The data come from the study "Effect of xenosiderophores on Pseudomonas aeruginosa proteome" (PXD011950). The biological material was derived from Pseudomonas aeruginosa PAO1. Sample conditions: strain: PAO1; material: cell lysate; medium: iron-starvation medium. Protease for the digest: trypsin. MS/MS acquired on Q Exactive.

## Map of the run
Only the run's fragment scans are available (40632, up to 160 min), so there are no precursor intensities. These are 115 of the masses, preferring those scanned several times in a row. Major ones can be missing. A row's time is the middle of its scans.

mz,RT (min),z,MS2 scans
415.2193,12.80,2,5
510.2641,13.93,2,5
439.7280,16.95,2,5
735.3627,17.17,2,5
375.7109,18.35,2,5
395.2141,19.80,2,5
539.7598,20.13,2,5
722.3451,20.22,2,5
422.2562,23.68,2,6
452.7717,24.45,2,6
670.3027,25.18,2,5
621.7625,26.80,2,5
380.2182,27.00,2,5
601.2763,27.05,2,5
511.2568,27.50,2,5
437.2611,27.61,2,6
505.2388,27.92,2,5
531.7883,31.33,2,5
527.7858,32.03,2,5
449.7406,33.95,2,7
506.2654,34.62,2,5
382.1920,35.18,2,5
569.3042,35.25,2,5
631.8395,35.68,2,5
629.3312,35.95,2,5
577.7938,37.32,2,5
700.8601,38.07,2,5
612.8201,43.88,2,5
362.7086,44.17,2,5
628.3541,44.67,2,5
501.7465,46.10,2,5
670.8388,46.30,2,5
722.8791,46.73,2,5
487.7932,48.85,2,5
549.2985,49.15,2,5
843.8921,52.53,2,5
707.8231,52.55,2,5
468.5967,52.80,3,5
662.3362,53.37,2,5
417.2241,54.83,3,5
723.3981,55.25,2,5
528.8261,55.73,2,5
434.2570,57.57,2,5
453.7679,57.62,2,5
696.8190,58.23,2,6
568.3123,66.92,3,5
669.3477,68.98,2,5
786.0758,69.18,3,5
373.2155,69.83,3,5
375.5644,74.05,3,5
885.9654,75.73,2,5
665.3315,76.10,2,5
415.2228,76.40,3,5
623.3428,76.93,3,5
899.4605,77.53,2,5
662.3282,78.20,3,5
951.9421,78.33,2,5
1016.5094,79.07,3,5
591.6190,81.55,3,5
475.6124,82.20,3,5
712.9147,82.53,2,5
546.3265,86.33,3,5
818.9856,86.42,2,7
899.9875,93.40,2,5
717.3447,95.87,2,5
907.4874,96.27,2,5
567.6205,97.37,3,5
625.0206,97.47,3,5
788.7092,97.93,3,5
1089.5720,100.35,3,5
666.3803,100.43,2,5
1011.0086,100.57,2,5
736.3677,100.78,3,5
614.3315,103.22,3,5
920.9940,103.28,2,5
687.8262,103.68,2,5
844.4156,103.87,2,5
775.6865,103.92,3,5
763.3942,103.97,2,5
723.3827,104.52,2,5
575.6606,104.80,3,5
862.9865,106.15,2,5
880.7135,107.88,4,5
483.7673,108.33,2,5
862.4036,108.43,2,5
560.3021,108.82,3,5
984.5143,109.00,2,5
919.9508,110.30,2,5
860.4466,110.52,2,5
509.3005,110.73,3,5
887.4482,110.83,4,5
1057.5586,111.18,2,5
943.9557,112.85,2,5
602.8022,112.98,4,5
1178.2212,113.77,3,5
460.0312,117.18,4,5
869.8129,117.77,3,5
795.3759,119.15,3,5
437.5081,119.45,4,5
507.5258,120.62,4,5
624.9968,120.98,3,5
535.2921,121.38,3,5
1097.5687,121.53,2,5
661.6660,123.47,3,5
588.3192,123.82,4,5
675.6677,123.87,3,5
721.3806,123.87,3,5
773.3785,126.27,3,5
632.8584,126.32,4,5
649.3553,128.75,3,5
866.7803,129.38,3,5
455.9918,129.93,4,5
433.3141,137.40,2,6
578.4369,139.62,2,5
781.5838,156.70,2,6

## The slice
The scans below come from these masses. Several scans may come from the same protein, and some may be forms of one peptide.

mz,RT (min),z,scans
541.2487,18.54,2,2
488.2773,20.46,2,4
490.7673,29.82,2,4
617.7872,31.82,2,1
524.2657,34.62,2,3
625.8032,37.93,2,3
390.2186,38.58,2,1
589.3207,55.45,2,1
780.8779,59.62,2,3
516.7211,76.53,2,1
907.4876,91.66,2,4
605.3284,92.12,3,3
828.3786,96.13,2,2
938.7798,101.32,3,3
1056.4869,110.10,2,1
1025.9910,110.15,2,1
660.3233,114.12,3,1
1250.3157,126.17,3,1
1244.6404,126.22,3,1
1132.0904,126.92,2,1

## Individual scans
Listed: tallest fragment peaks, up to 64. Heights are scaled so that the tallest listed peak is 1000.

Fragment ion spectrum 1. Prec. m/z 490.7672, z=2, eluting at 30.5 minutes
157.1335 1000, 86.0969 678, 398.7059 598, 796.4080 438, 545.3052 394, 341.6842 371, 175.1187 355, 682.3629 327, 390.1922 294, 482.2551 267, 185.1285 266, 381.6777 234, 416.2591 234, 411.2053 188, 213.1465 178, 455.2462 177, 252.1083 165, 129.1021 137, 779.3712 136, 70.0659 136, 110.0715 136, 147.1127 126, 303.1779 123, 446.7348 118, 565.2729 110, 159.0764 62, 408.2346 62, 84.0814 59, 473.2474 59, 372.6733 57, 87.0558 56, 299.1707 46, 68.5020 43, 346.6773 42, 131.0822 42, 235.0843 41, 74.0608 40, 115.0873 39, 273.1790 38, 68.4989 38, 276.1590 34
Top hit: AINHEIQR (confidence 99%)
Source protein: Aspartyl/glutamyl-tRNA(Asn/Gln) amidotransferase subunit B (gatB, Q9HVT7)
Annotated peaks: 86.0969 = imm. L/I; 87.0558 = imm. N; 110.0715 = imm. H; 157.1335 = a(2)+; 175.1187 = y(1)+; 185.1285 = b(2)+; 252.1083 = int NH; 299.1707 = b(3)+; 303.1779 = y(2)+; 341.6842 = y(5)++; 390.1922 = y(6)-NH3++; 398.7059 = y(6)++; 416.2591 = y(3)+; 446.7348 = y(7)-NH3++; 455.2462 = y(7)++; 482.2551 = parent-NH3++; 545.3052 = y(4)+; 565.2729 = b(5)+; 682.3629 = y(5)+; 779.3712 = y(6)-NH3+; 796.4080 = y(6)+

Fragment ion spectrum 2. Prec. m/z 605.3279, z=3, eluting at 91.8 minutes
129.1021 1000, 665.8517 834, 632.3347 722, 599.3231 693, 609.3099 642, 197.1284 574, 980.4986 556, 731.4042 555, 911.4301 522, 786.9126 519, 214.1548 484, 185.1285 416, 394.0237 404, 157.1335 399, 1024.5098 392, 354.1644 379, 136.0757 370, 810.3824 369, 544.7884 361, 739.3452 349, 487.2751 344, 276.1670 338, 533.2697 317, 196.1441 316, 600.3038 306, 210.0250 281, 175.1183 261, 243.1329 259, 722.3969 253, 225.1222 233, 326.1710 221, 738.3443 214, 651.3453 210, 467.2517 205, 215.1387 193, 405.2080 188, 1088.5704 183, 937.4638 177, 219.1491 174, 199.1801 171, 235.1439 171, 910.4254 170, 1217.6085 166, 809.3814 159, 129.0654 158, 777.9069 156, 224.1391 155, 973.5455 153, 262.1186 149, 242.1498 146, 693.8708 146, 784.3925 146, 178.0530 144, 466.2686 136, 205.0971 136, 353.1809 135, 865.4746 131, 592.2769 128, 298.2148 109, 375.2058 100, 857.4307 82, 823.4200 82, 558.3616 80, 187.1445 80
Top hit: QIELIEDGGKVVQETR (confidence 99%)
Source protein: Aspartyl/glutamyl-tRNA(Asn/Gln) amidotransferase subunit B (gatB, Q9HVT7)
Annotated peaks: 175.1183 = y(1)+; 214.1548 = a(2)+; 215.1387 = int IE-CO; 224.1391 = b(2)-H2O+; 225.1222 = b(2)-NH3+; 242.1498 = b(2)+; 243.1329 = int IE; 276.1670 = y(2)+; 353.1809 = b(3)-H2O+; 354.1644 = b(3)-NH3+; 405.2080 = y(3)+; 466.2686 = b(4)-H2O+; 467.2517 = b(4)-NH3+; 487.2751 = y(9)++; 533.2697 = y(4)+; 544.7884 = y(10)++; 599.3231 = parent-H2O+++; 600.3038 = y(11)-H2O++; 609.3099 = y(11)++; 632.3347 = y(5)+; 665.8517 = y(12)++; 722.3969 = y(13)++; 731.4042 = y(6)+; 777.9069 = y(14)-H2O++; 786.9126 = y(14)++; 823.4200 = b(7)-H2O+; 937.4638 = b(9)-H2O+; 973.5455 = y(9)+; 1088.5704 = y(10)+; 1217.6085 = y(11)+
Probable co-eluting peptide: AILTAFADTER, charge 2, m/z 604.32; its peaks: 185.1285 = b(2)+; 298.2148 = b(3)+; 738.3443 = y(6)+; 809.3814 = y(7)+; 910.4254 = y(8)+

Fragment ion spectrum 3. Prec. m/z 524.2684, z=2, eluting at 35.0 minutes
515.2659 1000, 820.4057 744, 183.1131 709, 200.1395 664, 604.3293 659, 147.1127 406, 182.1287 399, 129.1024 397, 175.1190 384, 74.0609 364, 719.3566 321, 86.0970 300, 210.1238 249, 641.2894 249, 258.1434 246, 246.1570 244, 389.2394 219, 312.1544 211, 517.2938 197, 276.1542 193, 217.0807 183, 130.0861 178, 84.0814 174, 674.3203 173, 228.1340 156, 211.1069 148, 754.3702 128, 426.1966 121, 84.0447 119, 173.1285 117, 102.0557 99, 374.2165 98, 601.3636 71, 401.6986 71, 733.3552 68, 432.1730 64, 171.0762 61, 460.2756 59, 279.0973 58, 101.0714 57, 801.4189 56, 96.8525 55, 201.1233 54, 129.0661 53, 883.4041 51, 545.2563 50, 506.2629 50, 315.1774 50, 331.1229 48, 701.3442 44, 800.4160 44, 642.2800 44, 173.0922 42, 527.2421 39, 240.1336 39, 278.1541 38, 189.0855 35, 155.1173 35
Top hit: QVTDSGAIEK (confidence 99%)
Source protein: Aspartyl/glutamyl-tRNA(Asn/Gln) amidotransferase subunit B (gatB, Q9HVT7)
Annotated peaks: 74.0609 = imm. T; 84.0447 = imm. E-H2O; 84.0814 = imm. K-NH3; 86.0970 = imm. L/I; 101.0714 = a(1)+; 102.0557 = imm. E; 129.0661 = int GA; 129.1024 = y(1)-H2O+; 130.0861 = y(1)-NH3+; 147.1127 = y(1)+; 173.1285 = int VT-CO; 183.1131 = int VT-H2O; 189.0855 = int TD-CO; 200.1395 = a(2)+; 201.1233 = int VT; 210.1238 = b(2)-H2O+; 211.1069 = b(2)-NH3+; 217.0807 = int TD; 228.1340 = b(2)+; 258.1434 = y(2)-H2O+; 276.1542 = y(2)+; 312.1544 = b(3)-NH3+; 331.1229 = int DSGA; 389.2394 = y(3)+; 401.6986 = y(8)-H2O++; 426.1966 = b(4)-H2O+; 460.2756 = y(4)+; 515.2659 = parent-H2O++; 517.2938 = y(5)+; 604.3293 = y(6)+; 641.2894 = b(7)-H2O+; 701.3442 = y(7)-H2O+; 719.3566 = y(7)+; 754.3702 = b(8)-H2O+; 820.4057 = y(8)+

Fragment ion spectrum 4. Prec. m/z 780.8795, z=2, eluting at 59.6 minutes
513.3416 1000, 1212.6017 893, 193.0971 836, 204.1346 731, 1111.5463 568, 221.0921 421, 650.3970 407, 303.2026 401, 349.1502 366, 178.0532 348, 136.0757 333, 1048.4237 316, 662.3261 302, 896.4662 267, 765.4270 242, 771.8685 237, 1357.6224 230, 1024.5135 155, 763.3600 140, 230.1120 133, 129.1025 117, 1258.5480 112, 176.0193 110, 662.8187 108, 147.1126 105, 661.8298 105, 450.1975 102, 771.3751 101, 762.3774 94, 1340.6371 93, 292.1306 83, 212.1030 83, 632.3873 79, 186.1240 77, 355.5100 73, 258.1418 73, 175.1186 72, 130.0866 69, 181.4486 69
Top hit: GYQTSQMDHPIVGK (confidence 99%)
Source protein: Aspartyl/glutamyl-tRNA(Asn/Gln) amidotransferase subunit B (gatB, Q9HVT7)
Annotated peaks: 129.1025 = y(1)-H2O+; 130.0866 = y(1)-NH3+; 136.0757 = imm. Y; 147.1126 = y(1)+; 186.1240 = y(2)-H2O+; 193.0971 = a(2)+; 204.1346 = y(2)+; 212.1030 = int QT-H2O; 221.0921 = b(2)+; 230.1120 = int QT; 292.1306 = int YQ; 303.2026 = y(3)+; 349.1502 = b(3)+; 450.1975 = b(4)+; 513.3416 = y(5)+; 650.3970 = y(6)+; 661.8298 = y(12)-H2O++; 662.3261 = y(12)-NH3++; 765.4270 = y(7)+; 771.8685 = parent-H2O++; 896.4662 = y(8)+; 1024.5135 = y(9)+; 1048.4237 = b(9)+; 1111.5463 = y(10)+; 1212.6017 = y(11)+; 1258.5480 = b(11)+; 1357.6224 = b(12)+

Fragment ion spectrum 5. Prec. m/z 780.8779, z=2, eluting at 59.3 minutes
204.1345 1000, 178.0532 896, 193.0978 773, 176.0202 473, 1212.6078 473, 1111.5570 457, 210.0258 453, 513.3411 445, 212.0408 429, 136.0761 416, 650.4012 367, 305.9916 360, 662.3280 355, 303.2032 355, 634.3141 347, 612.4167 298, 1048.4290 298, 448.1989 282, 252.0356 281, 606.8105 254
The same precursor as scan 4 and at about the same time. Shared peaks include that scan's b(9)+, y(2)+, y(3)+, y(5)+, y(6)+, y(10)+ and y(11)+.
Top hit: GYQTSQMDHPIVGK (confidence 90%)
Source protein: Aspartyl/glutamyl-tRNA(Asn/Gln) amidotransferase subunit B (gatB, Q9HVT7)
Annotated peaks: 136.0761 = imm. Y; 193.0978 = a(2)+; 204.1345 = y(2)+; 303.2032 = y(3)+; 513.3411 = y(5)+; 606.8105 = y(11)++; 650.4012 = y(6)+; 662.3280 = y(12)-NH3++; 1048.4290 = b(9)+; 1111.5570 = y(10)+; 1212.6078 = y(11)+

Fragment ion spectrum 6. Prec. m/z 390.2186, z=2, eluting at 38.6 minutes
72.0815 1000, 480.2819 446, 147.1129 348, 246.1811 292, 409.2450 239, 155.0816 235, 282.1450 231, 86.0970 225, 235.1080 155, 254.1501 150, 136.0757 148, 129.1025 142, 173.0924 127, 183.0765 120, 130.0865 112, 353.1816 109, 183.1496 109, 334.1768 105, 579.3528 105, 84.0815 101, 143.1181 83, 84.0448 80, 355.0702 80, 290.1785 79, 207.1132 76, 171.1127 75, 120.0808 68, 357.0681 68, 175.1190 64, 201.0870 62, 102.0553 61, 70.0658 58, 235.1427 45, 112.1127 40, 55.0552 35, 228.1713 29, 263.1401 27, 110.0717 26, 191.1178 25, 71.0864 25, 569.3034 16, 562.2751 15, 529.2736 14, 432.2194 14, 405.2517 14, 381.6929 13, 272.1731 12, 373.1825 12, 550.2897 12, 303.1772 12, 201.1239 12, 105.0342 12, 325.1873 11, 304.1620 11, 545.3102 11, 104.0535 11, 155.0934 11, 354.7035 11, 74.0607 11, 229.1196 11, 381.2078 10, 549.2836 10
Top hit: EAVAYVK (confidence 99%)
Source protein: Aspartyl/glutamyl-tRNA(Asn/Gln) amidotransferase subunit B (gatB, Q9HVT7)
Annotated peaks: 72.0815 = imm. V; 84.0448 = imm. E-H2O; 84.0815 = imm. K-NH3; 102.0553 = a(1)+; 129.1025 = y(1)-H2O+; 130.0865 = y(1)-NH3+; 136.0757 = imm. Y; 143.1181 = int AV-CO; 147.1129 = y(1)+; 171.1127 = int AV; 173.0924 = a(2)+; 183.0765 = b(2)-H2O+; 201.0870 = b(2)+; 207.1132 = int AY-CO; 228.1713 = y(2)-H2O+; 235.1080 = int AY; 235.1427 = int YV-CO; 246.1811 = y(2)+; 263.1401 = int YV; 282.1450 = b(3)-H2O+; 290.1785 = y(5)++; 334.1768 = int VAY; 353.1816 = b(4)-H2O+; 409.2450 = y(3)+; 480.2819 = y(4)+; 579.3528 = y(5)+

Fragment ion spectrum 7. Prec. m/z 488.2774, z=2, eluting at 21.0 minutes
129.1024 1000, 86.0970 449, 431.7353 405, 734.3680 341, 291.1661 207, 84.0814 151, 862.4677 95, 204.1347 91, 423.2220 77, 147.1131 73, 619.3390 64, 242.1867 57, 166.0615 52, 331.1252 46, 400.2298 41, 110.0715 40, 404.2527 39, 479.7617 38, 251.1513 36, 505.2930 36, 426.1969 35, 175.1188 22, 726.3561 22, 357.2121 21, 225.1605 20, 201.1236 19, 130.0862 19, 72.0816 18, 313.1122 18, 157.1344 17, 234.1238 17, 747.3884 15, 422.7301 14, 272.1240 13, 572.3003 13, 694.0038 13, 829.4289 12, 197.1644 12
Top hit: IKDNTISGK (confidence 99%)
Source protein: Aspartyl/glutamyl-tRNA(Asn/Gln) amidotransferase subunit B (gatB, Q9HVT7)
Annotated peaks: 84.0814 = imm. K-NH3; 86.0970 = imm. L/I; 129.1024 = y(1)-H2O+; 130.0862 = y(1)-NH3+; 147.1131 = y(1)+; 201.1236 = int IS; 204.1347 = y(2)+; 225.1605 = b(2)-NH3+; 242.1867 = b(2)+; 291.1661 = y(3)+; 313.1122 = int DNT-H2O; 331.1252 = int DNT; 357.2121 = b(3)+; 404.2527 = y(4)+; 422.7301 = y(8)-H2O++; 423.2220 = y(8)-NH3++; 431.7353 = y(8)++; 479.7617 = parent-NH3++; 505.2930 = y(5)+; 572.3003 = b(5)+; 619.3390 = y(6)+; 734.3680 = y(7)+; 829.4289 = b(8)+; 862.4677 = y(8)+

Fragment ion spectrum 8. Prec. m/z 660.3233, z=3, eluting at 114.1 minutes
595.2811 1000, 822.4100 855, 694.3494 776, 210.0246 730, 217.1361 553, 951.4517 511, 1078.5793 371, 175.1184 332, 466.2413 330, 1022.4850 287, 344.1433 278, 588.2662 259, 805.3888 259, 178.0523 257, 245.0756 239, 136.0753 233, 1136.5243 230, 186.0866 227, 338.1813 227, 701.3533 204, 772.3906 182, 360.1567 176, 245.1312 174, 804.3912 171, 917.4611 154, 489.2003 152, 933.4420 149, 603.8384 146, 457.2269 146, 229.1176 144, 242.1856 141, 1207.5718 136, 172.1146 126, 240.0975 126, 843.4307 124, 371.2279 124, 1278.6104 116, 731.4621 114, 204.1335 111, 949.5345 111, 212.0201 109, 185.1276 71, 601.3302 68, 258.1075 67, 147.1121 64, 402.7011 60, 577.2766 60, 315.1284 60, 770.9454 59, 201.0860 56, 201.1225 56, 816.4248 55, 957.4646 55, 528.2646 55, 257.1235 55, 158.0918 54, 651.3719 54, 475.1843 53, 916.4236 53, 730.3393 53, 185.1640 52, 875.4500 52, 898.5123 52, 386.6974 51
Top hit: MLDEVLAANAEQVEQYR (confidence 99%)
Source protein: Aspartyl/glutamyl-tRNA(Asn/Gln) amidotransferase subunit B (gatB, Q9HVT7)
Annotated peaks: 136.0753 = imm. Y; 158.0918 = y(1)-NH3+; 175.1184 = y(1)+; 185.1276 = int LA; 186.0866 = int AN; 201.0860 = int AE; 201.1225 = int LD-CO; 217.1361 = a(2)+; 229.1176 = int LD; 240.0975 = int EQ-H2O; 245.0756 = int DE; 245.1312 = b(2)+; 257.1235 = int AAN; 258.1075 = int EQ; 315.1284 = int NAE; 338.1813 = y(2)+; 344.1433 = int DEV; 360.1567 = b(3)+; 402.7011 = y(6)-H2O++; 457.2269 = int LDEV; 466.2413 = y(3)+; 489.2003 = b(4)+; 577.2766 = y(4)-H2O+; 588.2662 = b(5)+; 595.2811 = y(4)+; 694.3494 = y(5)+; 701.3533 = b(6)+; 772.3906 = b(7)+; 804.3912 = y(6)-H2O+; 805.3888 = y(6)-NH3+; 822.4100 = y(6)+; 843.4307 = b(8)+; 933.4420 = y(7)-H2O+; 951.4517 = y(7)+; 957.4646 = b(9)+; 1022.4850 = y(8)+; 1136.5243 = y(9)+; 1207.5718 = y(10)+; 1278.6104 = y(11)+

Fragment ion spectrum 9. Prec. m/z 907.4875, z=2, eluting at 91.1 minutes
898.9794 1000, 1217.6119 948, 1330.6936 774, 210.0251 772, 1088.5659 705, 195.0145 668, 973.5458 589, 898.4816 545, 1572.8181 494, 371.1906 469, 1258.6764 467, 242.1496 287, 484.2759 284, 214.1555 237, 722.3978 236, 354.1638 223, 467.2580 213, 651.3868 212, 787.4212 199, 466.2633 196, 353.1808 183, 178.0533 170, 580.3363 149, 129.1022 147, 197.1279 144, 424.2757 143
The same neutral mass as scan 2, at another charge. Recurring here: that scan's b(2)+, y(9)+, y(10)+, y(11)+ and y(13)++.
Top hit: QIELIEDGGKVVQETR (confidence 90%)
Source protein: Aspartyl/glutamyl-tRNA(Asn/Gln) amidotransferase subunit B (gatB, Q9HVT7)
Annotated peaks: 214.1555 = a(2)+; 242.1496 = b(2)+; 353.1808 = b(3)-H2O+; 354.1638 = b(3)-NH3+; 371.1906 = b(3)+; 466.2633 = b(4)-H2O+; 484.2759 = b(4)+; 580.3363 = b(5)-NH3+; 722.3978 = y(13)++; 898.4816 = parent-H2O++; 898.9794 = parent-NH3++; 973.5458 = y(9)+; 1088.5659 = y(10)+; 1217.6119 = y(11)+; 1330.6936 = y(12)+; 1572.8181 = y(14)+

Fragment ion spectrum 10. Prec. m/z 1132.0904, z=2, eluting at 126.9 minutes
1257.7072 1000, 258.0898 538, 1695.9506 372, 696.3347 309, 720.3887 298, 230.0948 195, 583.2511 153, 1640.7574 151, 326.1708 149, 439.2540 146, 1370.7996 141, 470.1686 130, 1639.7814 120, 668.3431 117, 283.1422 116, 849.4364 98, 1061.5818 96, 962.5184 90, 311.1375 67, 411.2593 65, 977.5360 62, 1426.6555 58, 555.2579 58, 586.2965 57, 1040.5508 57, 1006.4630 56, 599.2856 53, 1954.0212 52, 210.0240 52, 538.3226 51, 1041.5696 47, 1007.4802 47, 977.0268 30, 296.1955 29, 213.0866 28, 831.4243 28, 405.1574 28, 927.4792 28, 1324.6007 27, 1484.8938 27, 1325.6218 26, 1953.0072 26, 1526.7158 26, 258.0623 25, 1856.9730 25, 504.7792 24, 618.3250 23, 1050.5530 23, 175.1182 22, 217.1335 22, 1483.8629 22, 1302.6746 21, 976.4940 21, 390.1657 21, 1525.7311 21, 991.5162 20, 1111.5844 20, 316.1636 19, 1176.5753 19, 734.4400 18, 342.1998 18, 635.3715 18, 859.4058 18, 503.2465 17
Top hit: YFPC(cam)PDLLPVVIEPEYLAK (confidence 99%)
Source protein: Aspartyl/glutamyl-tRNA(Asn/Gln) amidotransferase subunit B (gatB, Q9HVT7)
Annotated peaks: 213.0866 = int PD; 230.0948 = int PC(cam)-CO; 258.0898 = int PC(cam); 283.1422 = a(2)+; 296.1955 = int PVV; 311.1375 = b(2)+; 326.1708 = int PDL; 342.1998 = int DLL; 390.1657 = int PEY; 405.1574 = int FPC(cam); 439.2540 = int PDLL; 470.1686 = int PC(cam)PD; 503.2465 = int PEYL; 538.3226 = int PVVIE; 583.2511 = int PC(cam)PDL; 635.3715 = int PDLLPV; 696.3347 = int PC(cam)PDLL; 720.3887 = y(6)+; 831.4243 = y(7)-H2O+; 849.4364 = y(7)+; 962.5184 = y(8)+; 977.0268 = y(17)++; 977.5360 = y(17)++ M+1; 1006.4630 = b(8)+; 1041.5696 = y(18)-H2O++; 1050.5530 = y(18)++; 1061.5818 = y(9)+; 1257.7072 = y(11)+; 1370.7996 = y(12)+; 1483.8629 = y(13)+; 1695.9506 = y(15)+; 1953.0072 = y(17)+; 1954.0212 = y(17)+ M+1

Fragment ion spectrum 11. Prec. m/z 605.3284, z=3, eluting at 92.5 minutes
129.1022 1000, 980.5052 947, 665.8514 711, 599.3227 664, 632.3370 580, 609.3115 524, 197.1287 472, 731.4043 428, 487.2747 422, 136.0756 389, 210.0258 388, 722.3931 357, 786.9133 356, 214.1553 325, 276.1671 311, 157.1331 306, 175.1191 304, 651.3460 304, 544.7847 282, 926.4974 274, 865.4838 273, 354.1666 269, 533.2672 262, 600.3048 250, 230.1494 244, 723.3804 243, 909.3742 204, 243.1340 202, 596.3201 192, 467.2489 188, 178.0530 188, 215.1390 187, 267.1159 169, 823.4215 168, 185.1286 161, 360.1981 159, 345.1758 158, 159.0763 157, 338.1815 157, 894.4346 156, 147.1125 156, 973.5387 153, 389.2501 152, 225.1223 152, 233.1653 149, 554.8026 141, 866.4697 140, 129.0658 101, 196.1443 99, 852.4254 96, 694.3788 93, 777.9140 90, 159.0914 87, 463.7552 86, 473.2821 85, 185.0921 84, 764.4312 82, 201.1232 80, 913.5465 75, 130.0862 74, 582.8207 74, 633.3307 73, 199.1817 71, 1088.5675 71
Same precursor as scan 2. Recurring here: scan 2's y(9)+, y(9)++, y(10)+, y(10)++, y(11)++, y(12)++, y(13)++ and y(14)++.
Top hit: QIELIEDGGKVVQETR (confidence 99%)
Source protein: Aspartyl/glutamyl-tRNA(Asn/Gln) amidotransferase subunit B (gatB, Q9HVT7)
Annotated peaks: 175.1191 = y(1)+; 214.1553 = a(2)+; 215.1390 = int IE-CO; 225.1223 = b(2)-NH3+; 243.1340 = int IE; 276.1671 = y(2)+; 354.1666 = b(3)-NH3+; 467.2489 = b(4)-NH3+; 487.2747 = y(9)++; 533.2672 = y(4)+; 544.7847 = y(10)++; 582.8207 = b(11)-H2O++; 599.3227 = parent-H2O+++; 600.3048 = y(11)-H2O++; 609.3115 = y(11)++; 632.3370 = y(5)+; 665.8514 = y(12)++; 722.3931 = y(13)++; 731.4043 = y(6)+; 777.9140 = y(14)-H2O++; 786.9133 = y(14)++; 823.4215 = b(7)-H2O+; 973.5387 = y(9)+; 1088.5675 = y(10)+

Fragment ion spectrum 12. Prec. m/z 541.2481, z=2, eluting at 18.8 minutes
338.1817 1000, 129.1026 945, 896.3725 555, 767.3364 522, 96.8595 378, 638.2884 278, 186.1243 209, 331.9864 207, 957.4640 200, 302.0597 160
Top hit: GKEEANDYR (confidence 99%)
Source protein: Aspartyl/glutamyl-tRNA(Asn/Gln) amidotransferase subunit B (gatB, Q9HVT7)
Annotated peaks: 186.1243 = b(2)+; 338.1817 = y(2)+; 638.2884 = y(5)+; 767.3364 = y(6)+; 896.3725 = y(7)+

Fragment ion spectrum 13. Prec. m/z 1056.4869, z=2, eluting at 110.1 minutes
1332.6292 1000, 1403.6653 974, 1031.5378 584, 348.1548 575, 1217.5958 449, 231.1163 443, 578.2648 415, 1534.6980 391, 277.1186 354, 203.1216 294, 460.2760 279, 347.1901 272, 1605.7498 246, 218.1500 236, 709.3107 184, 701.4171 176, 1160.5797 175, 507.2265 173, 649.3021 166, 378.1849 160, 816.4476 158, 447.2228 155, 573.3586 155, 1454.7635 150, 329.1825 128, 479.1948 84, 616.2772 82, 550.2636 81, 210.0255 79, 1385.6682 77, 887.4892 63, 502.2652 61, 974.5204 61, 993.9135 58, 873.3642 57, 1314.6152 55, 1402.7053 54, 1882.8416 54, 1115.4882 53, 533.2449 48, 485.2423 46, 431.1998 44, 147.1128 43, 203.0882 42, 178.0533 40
Top hit: MVFEAMAN(deam)GEGSADQIIEAK (confidence 99%)
Source protein: Aspartyl/glutamyl-tRNA(Asn/Gln) amidotransferase subunit B (gatB, Q9HVT7)
Annotated peaks: 147.1128 = y(1)+; 203.1216 = a(2)+; 218.1500 = y(2)+; 231.1163 = b(2)+; 277.1186 = int FE; 329.1825 = y(3)-H2O+; 347.1901 = y(3)+; 348.1548 = int FEA; 378.1849 = b(3)+; 447.2228 = int VFEA; 460.2760 = y(4)+; 479.1948 = int FEAM; 507.2265 = b(4)+; 573.3586 = y(5)+; 578.2648 = b(5)+; 701.4171 = y(6)+; 709.3107 = b(6)+; 816.4476 = y(7)+; 887.4892 = y(8)+; 974.5204 = y(9)+; 1031.5378 = y(10)+; 1160.5797 = y(11)+; 1217.5958 = y(12)+; 1314.6152 = y(13)-H2O+; 1332.6292 = y(13)+; 1385.6682 = y(14)-H2O+; 1403.6653 = y(14)+; 1534.6980 = y(15)+; 1605.7498 = y(16)+

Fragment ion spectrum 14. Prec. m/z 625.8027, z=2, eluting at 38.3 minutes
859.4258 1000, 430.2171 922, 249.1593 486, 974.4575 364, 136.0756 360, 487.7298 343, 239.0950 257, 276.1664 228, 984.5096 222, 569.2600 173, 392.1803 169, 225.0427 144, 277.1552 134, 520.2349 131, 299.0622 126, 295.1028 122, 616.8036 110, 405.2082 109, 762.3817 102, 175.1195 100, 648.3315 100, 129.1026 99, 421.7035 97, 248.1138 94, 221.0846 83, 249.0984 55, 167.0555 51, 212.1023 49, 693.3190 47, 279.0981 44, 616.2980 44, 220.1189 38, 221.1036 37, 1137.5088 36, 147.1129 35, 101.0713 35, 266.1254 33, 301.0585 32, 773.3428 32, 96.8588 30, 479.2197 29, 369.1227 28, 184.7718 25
Top hit: LYDPNKDETR (confidence 99%)
Source protein: Aspartyl/glutamyl-tRNA(Asn/Gln) amidotransferase subunit B (gatB, Q9HVT7)
Annotated peaks: 136.0756 = imm. Y; 175.1195 = y(1)+; 212.1023 = int PN; 249.1593 = a(2)+; 276.1664 = y(2)+; 277.1552 = b(2)+; 279.0981 = int YD; 392.1803 = b(3)+; 405.2082 = y(3)+; 421.7035 = y(7)-NH3++; 430.2171 = y(7)++; 479.2197 = b(8)-H2O++; 487.7298 = y(8)++; 520.2349 = y(4)+; 569.2600 = y(9)++; 616.8036 = parent-H2O++; 648.3315 = y(5)+; 762.3817 = y(6)+; 859.4258 = y(7)+; 974.4575 = y(8)+; 1137.5088 = y(9)+

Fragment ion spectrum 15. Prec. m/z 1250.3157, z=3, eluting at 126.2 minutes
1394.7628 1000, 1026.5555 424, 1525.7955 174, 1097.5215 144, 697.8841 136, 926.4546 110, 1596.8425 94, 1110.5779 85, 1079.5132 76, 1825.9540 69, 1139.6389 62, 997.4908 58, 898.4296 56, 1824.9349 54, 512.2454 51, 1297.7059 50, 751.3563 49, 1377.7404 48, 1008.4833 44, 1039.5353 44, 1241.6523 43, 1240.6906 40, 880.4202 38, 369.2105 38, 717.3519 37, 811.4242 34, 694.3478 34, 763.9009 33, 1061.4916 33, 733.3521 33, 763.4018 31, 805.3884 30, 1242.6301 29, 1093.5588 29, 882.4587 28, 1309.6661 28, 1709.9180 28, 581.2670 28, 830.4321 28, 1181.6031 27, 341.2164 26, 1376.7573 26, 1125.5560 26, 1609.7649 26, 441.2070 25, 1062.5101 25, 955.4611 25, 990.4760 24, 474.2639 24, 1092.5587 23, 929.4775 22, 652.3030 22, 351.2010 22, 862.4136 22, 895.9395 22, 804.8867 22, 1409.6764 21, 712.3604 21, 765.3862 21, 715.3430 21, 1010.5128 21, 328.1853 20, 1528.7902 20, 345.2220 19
Top hit: IFSGSSTAFGAAP(ox)NTQASLVDLAMPGTLPVLNEEAVR isolated at M+1 (confidence 90%)
Source protein: Aspartyl/glutamyl-tRNA(Asn/Gln) amidotransferase subunit B (gatB, Q9HVT7)
Annotated peaks: 328.1853 = int LVD; 345.2220 = y(3)+; 369.2105 = int PGTL; 474.2639 = y(4)+; 697.8841 = y(13)++; 717.3519 = y(6)+; 733.3521 = b(8)-H2O+; 751.3563 = b(8)+; 763.4018 = y(14)++; 763.9009 = y(14)++ M+1; 830.4321 = y(7)+; 880.4202 = b(9)-H2O+; 898.4296 = b(9)+; 955.4611 = b(10)+; 1008.4833 = b(11)-H2O+; 1026.5555 = y(9)+; 1079.5132 = b(12)-H2O+; 1097.5215 = b(12)+; 1139.6389 = y(10)+; 1240.6906 = y(11)+; 1297.7059 = y(12)+; 1376.7573 = y(13)-H2O+; 1377.7404 = y(13)-NH3+; 1394.7628 = y(13)+; 1525.7955 = y(14)+; 1596.8425 = y(15)+; 1709.9180 = y(16)+; 1824.9349 = y(17)+

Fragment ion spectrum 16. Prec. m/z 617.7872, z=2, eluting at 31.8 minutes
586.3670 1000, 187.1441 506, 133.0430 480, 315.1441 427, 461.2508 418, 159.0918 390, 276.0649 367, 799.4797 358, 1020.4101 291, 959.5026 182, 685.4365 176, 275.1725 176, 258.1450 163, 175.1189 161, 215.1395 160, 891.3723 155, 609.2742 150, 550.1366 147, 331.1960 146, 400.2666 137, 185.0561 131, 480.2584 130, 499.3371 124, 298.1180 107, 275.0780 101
Top hit: C(cam)DC(cam)NVSVRPK (confidence 99%)
Source protein: Aspartyl/glutamyl-tRNA(Asn/Gln) amidotransferase subunit B (gatB, Q9HVT7)
Annotated peaks: 133.0430 = a(1)+; 276.0649 = b(2)+; 400.2666 = y(3)+; 480.2584 = y(8)++; 499.3371 = y(4)+; 550.1366 = b(4)+; 586.3670 = y(5)+; 609.2742 = parent-NH3++; 685.4365 = y(6)+; 799.4797 = y(7)+; 959.5026 = y(8)+

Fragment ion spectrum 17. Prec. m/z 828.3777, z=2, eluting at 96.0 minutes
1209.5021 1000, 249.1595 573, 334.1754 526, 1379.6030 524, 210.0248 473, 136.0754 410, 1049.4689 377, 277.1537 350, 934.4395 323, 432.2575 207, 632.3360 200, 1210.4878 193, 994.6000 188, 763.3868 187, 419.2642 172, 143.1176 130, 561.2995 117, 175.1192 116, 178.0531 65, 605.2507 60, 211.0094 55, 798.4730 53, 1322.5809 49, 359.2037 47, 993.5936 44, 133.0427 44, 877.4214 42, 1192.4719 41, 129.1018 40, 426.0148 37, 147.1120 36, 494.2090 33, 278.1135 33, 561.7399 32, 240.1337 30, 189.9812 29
Top hit: YLGIC(cam)DGNMAEGSLR (confidence 99%)
Source protein: Aspartyl/glutamyl-tRNA(Asn/Gln) amidotransferase subunit B (gatB, Q9HVT7)
Annotated peaks: 133.0427 = imm. C(cam); 136.0754 = imm. Y; 175.1192 = y(1)+; 249.1595 = a(2)+; 277.1537 = b(2)+; 334.1754 = b(3)+; 432.2575 = y(4)+; 561.2995 = y(5)+; 605.2507 = y(11)++; 632.3360 = y(6)+; 763.3868 = y(7)+; 877.4214 = y(8)+; 934.4395 = y(9)+; 1049.4689 = y(10)+; 1192.4719 = y(11)-NH3+; 1209.5021 = y(11)+; 1322.5809 = y(12)+; 1379.6030 = y(13)+

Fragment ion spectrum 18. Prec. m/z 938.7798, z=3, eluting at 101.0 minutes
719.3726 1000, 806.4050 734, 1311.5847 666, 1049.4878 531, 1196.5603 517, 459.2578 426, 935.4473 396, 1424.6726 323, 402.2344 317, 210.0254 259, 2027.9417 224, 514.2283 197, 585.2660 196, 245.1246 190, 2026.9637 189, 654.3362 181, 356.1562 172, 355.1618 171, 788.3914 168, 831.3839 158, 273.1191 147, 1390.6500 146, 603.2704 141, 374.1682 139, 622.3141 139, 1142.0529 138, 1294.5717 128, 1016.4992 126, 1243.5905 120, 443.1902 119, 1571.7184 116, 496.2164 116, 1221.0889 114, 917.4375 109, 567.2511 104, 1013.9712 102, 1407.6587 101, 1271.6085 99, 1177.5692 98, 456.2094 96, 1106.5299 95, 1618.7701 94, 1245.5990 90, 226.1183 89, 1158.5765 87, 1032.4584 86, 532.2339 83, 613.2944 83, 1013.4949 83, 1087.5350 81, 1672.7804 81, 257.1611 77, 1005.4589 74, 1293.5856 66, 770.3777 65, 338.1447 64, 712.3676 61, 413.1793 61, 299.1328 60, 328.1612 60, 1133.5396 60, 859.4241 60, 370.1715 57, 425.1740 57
Top hit: unidentified

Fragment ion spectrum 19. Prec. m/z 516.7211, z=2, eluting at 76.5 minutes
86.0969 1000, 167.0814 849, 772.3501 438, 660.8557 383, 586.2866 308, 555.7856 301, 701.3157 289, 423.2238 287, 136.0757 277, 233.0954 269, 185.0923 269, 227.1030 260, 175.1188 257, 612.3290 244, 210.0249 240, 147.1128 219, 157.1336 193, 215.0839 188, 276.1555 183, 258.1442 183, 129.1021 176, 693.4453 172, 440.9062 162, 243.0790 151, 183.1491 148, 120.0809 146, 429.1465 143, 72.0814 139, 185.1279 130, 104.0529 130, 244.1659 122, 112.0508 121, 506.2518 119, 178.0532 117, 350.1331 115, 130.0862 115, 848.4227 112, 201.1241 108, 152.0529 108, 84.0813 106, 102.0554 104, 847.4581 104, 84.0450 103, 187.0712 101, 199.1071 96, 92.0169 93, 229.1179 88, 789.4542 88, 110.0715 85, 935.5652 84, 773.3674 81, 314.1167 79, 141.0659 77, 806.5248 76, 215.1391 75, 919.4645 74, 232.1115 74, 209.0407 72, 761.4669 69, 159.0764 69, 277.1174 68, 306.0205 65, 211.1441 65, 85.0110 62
Top hit: EMADYFEK (confidence 99%)
Source protein: Aspartyl/glutamyl-tRNA(Asn/Gln) amidotransferase subunit B (gatB, Q9HVT7)
Annotated peaks: 84.0450 = imm. E-H2O; 84.0813 = imm. K-NH3; 102.0554 = a(1)+; 104.0529 = imm. M; 120.0809 = imm. F; 129.1021 = y(1)-H2O+; 130.0862 = y(1)-NH3+; 136.0757 = imm. Y; 147.1128 = y(1)+; 233.0954 = a(2)+; 243.0790 = b(2)-H2O+; 258.1442 = y(2)-H2O+; 276.1555 = y(2)+; 314.1167 = b(3)-H2O+; 350.1331 = int ADY; 423.2238 = y(3)+; 429.1465 = b(4)-H2O+; 586.2866 = y(4)+; 701.3157 = y(5)+; 772.3501 = y(6)+

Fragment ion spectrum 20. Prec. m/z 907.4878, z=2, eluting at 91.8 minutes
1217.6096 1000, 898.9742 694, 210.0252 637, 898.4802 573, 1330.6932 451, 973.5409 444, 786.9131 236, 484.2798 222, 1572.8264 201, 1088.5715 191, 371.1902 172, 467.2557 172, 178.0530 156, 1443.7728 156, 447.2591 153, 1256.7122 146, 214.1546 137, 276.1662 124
Same precursor as scan 9. The peaks in common include scan 9's b(3)+, b(4)+, y(9)+, y(10)+, y(11)+, y(12)+ and y(14)+.
Top hit: QIELIEDGGKVVQETR (confidence 90%)
Source protein: Aspartyl/glutamyl-tRNA(Asn/Gln) amidotransferase subunit B (gatB, Q9HVT7)
Annotated peaks: 214.1546 = a(2)+; 276.1662 = y(2)+; 371.1902 = b(3)+; 467.2557 = b(4)-NH3+; 484.2798 = b(4)+; 786.9131 = y(14)++; 898.4802 = parent-H2O++; 898.9742 = parent-NH3++; 973.5409 = y(9)+; 1088.5715 = y(10)+; 1217.6096 = y(11)+; 1330.6932 = y(12)+; 1443.7728 = y(13)+; 1572.8264 = y(14)+

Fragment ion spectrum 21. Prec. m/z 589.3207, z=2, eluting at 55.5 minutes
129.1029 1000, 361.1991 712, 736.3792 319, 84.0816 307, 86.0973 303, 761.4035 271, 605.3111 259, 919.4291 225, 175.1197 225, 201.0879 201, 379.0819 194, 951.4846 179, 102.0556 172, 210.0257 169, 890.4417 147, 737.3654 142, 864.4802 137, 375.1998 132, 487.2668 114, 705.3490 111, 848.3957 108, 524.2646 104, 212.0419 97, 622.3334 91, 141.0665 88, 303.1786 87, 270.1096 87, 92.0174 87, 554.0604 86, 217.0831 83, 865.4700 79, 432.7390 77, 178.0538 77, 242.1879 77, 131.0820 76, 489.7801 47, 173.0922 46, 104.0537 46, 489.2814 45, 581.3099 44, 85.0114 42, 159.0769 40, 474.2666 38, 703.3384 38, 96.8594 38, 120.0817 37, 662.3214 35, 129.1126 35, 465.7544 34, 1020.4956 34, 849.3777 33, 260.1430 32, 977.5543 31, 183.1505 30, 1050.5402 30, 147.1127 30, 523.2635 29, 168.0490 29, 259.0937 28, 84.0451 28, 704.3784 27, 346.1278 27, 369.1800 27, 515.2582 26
Top hit: AEIKNVNSFR (confidence 99%)
Source protein: Aspartyl/glutamyl-tRNA(Asn/Gln) amidotransferase subunit B (gatB, Q9HVT7)
Annotated peaks: 84.0451 = imm. E-H2O; 84.0816 = imm. K-NH3; 86.0973 = imm. L/I; 102.0556 = imm. E; 120.0817 = imm. F; 129.1126 = imm. R; 173.0922 = a(2)+; 175.1197 = y(1)+; 201.0879 = b(2)+; 432.7390 = y(7)++; 489.2814 = y(8)++; 489.7801 = y(8)++ M+1; 523.2635 = y(4)+; 605.3111 = y(5)-NH3+; 622.3334 = y(5)+; 736.3792 = y(6)+; 864.4802 = y(7)+; 977.5543 = y(8)+
Probable co-eluting peptide: ASEEGVMVAER, charge 2, m/z 589.28; its peaks: 159.0769 = b(2)+; 375.1998 = y(3)+; 474.2666 = y(4)+; 704.3784 = y(6)+; 761.4035 = y(7)+; 890.4417 = y(8)+

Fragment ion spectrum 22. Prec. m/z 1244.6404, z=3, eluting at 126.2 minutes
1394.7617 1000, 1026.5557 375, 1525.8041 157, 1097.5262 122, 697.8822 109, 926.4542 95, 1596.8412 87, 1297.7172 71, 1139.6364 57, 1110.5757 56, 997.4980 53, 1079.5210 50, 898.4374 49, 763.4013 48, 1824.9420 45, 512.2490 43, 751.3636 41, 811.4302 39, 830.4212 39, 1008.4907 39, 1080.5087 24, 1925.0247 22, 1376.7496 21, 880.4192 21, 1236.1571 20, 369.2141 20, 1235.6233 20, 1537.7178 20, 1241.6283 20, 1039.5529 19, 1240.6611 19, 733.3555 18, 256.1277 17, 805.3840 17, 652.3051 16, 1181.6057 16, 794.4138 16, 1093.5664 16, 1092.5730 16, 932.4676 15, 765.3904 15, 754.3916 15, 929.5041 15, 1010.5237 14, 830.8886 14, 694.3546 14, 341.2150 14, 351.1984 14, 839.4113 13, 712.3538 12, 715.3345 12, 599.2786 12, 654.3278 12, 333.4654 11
Top hit: IFSGSSTAFGAAPNTQASLVDLAMPGTLPVLNEEAVR (confidence 90%)
Source protein: Aspartyl/glutamyl-tRNA(Asn/Gln) amidotransferase subunit B (gatB, Q9HVT7)
Annotated peaks: 256.1277 = int PGT; 369.2141 = int PGTL; 512.2490 = int PNTQA; 599.2786 = int PNTQAS; 697.8822 = y(13)++; 733.3555 = b(8)-H2O+; 751.3636 = b(8)+; 754.3916 = y(14)-H2O++; 763.4013 = y(14)++; 830.4212 = y(7)+; 880.4192 = b(9)-H2O+; 898.4374 = b(9)+; 929.5041 = y(8)+; 1008.4907 = b(11)-H2O+; 1010.5237 = y(19)-NH3++; 1026.5557 = y(9)+; 1079.5210 = b(12)-H2O+; 1097.5262 = b(12)+; 1139.6364 = y(10)+; 1297.7172 = y(12)+; 1376.7496 = y(13)-H2O+; 1394.7617 = y(13)+; 1525.8041 = y(14)+; 1537.7178 = b(16)+; 1596.8412 = y(15)+; 1824.9420 = y(17)+

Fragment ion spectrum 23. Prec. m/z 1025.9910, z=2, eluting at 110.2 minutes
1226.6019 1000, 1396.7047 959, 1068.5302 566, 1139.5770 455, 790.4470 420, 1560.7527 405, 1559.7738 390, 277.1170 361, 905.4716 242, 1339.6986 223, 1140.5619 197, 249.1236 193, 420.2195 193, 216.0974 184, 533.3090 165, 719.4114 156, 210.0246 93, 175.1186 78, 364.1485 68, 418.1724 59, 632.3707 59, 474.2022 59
Top hit: FESQYGLSAYDASVLSASR (confidence 99%)
Source protein: Aspartyl/glutamyl-tRNA(Asn/Gln) amidotransferase subunit B (gatB, Q9HVT7)
Annotated peaks: 175.1186 = y(1)+; 216.0974 = int SQ; 249.1236 = a(2)+; 277.1170 = b(2)+; 364.1485 = b(3)+; 420.2195 = y(4)+; 474.2022 = b(4)-H2O+; 533.3090 = y(5)+; 632.3707 = y(6)+; 719.4114 = y(7)+; 790.4470 = y(8)+; 905.4716 = y(9)+; 1068.5302 = y(10)+; 1139.5770 = y(11)+; 1226.6019 = y(12)+; 1339.6986 = y(13)+; 1396.7047 = y(14)+; 1559.7738 = y(15)+

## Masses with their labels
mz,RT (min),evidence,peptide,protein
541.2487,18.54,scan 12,GKEEANDYR,gatB
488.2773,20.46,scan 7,IKDNTISGK,gatB
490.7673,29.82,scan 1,AINHEIQR,gatB
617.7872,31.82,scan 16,C(cam)DC(cam)NVSVRPK,gatB
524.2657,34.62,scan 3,QVTDSGAIEK,gatB
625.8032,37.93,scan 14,LYDPNKDETR,gatB
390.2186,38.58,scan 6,EAVAYVK,gatB
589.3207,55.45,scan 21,AEIKNVNSFR,gatB
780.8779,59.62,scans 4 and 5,GYQTSQMDHPIVGK,gatB
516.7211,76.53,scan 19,EMADYFEK,gatB
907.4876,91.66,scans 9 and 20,QIELIEDGGKVVQETR,gatB
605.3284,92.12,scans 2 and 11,QIELIEDGGKVVQETR,gatB
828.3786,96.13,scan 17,YLGIC(cam)DGNMAEGSLR,gatB
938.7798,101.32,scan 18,unassigned,-
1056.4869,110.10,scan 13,MVFEAMAN(deam)GEGSADQIIEAK,gatB
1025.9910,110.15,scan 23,FESQYGLSAYDASVLSASR,gatB
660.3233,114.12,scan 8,MLDEVLAANAEQVEQYR,gatB
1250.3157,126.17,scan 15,IFSGSSTAFGAAP(ox)NTQASLVDLAMPGTLPVLNEEAVR isolated at M+1,gatB
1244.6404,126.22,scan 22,IFSGSSTAFGAAPNTQASLVDLAMPGTLPVLNEEAVR,gatB
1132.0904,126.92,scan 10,YFPC(cam)PDLLPVVIEPEYLAK,gatB

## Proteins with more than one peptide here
- Scans 1, 2, 3, 4, 5, 6, 7, 8, 9, 10, 11, 12, 13, 14, 15, 16, 17, 19, 20, 21, 22 and 23: 17 peptides of Aspartyl/glutamyl-tRNA(Asn/Gln) amidotransferase subunit B (gatB, Q9HVT7). These scans cover residues 21-57, 89-102, 165-171, 179-203, 212-221, 226-259, 263-290, 306-332, 379-387, 391-410 and 414-440 of its 481 residues.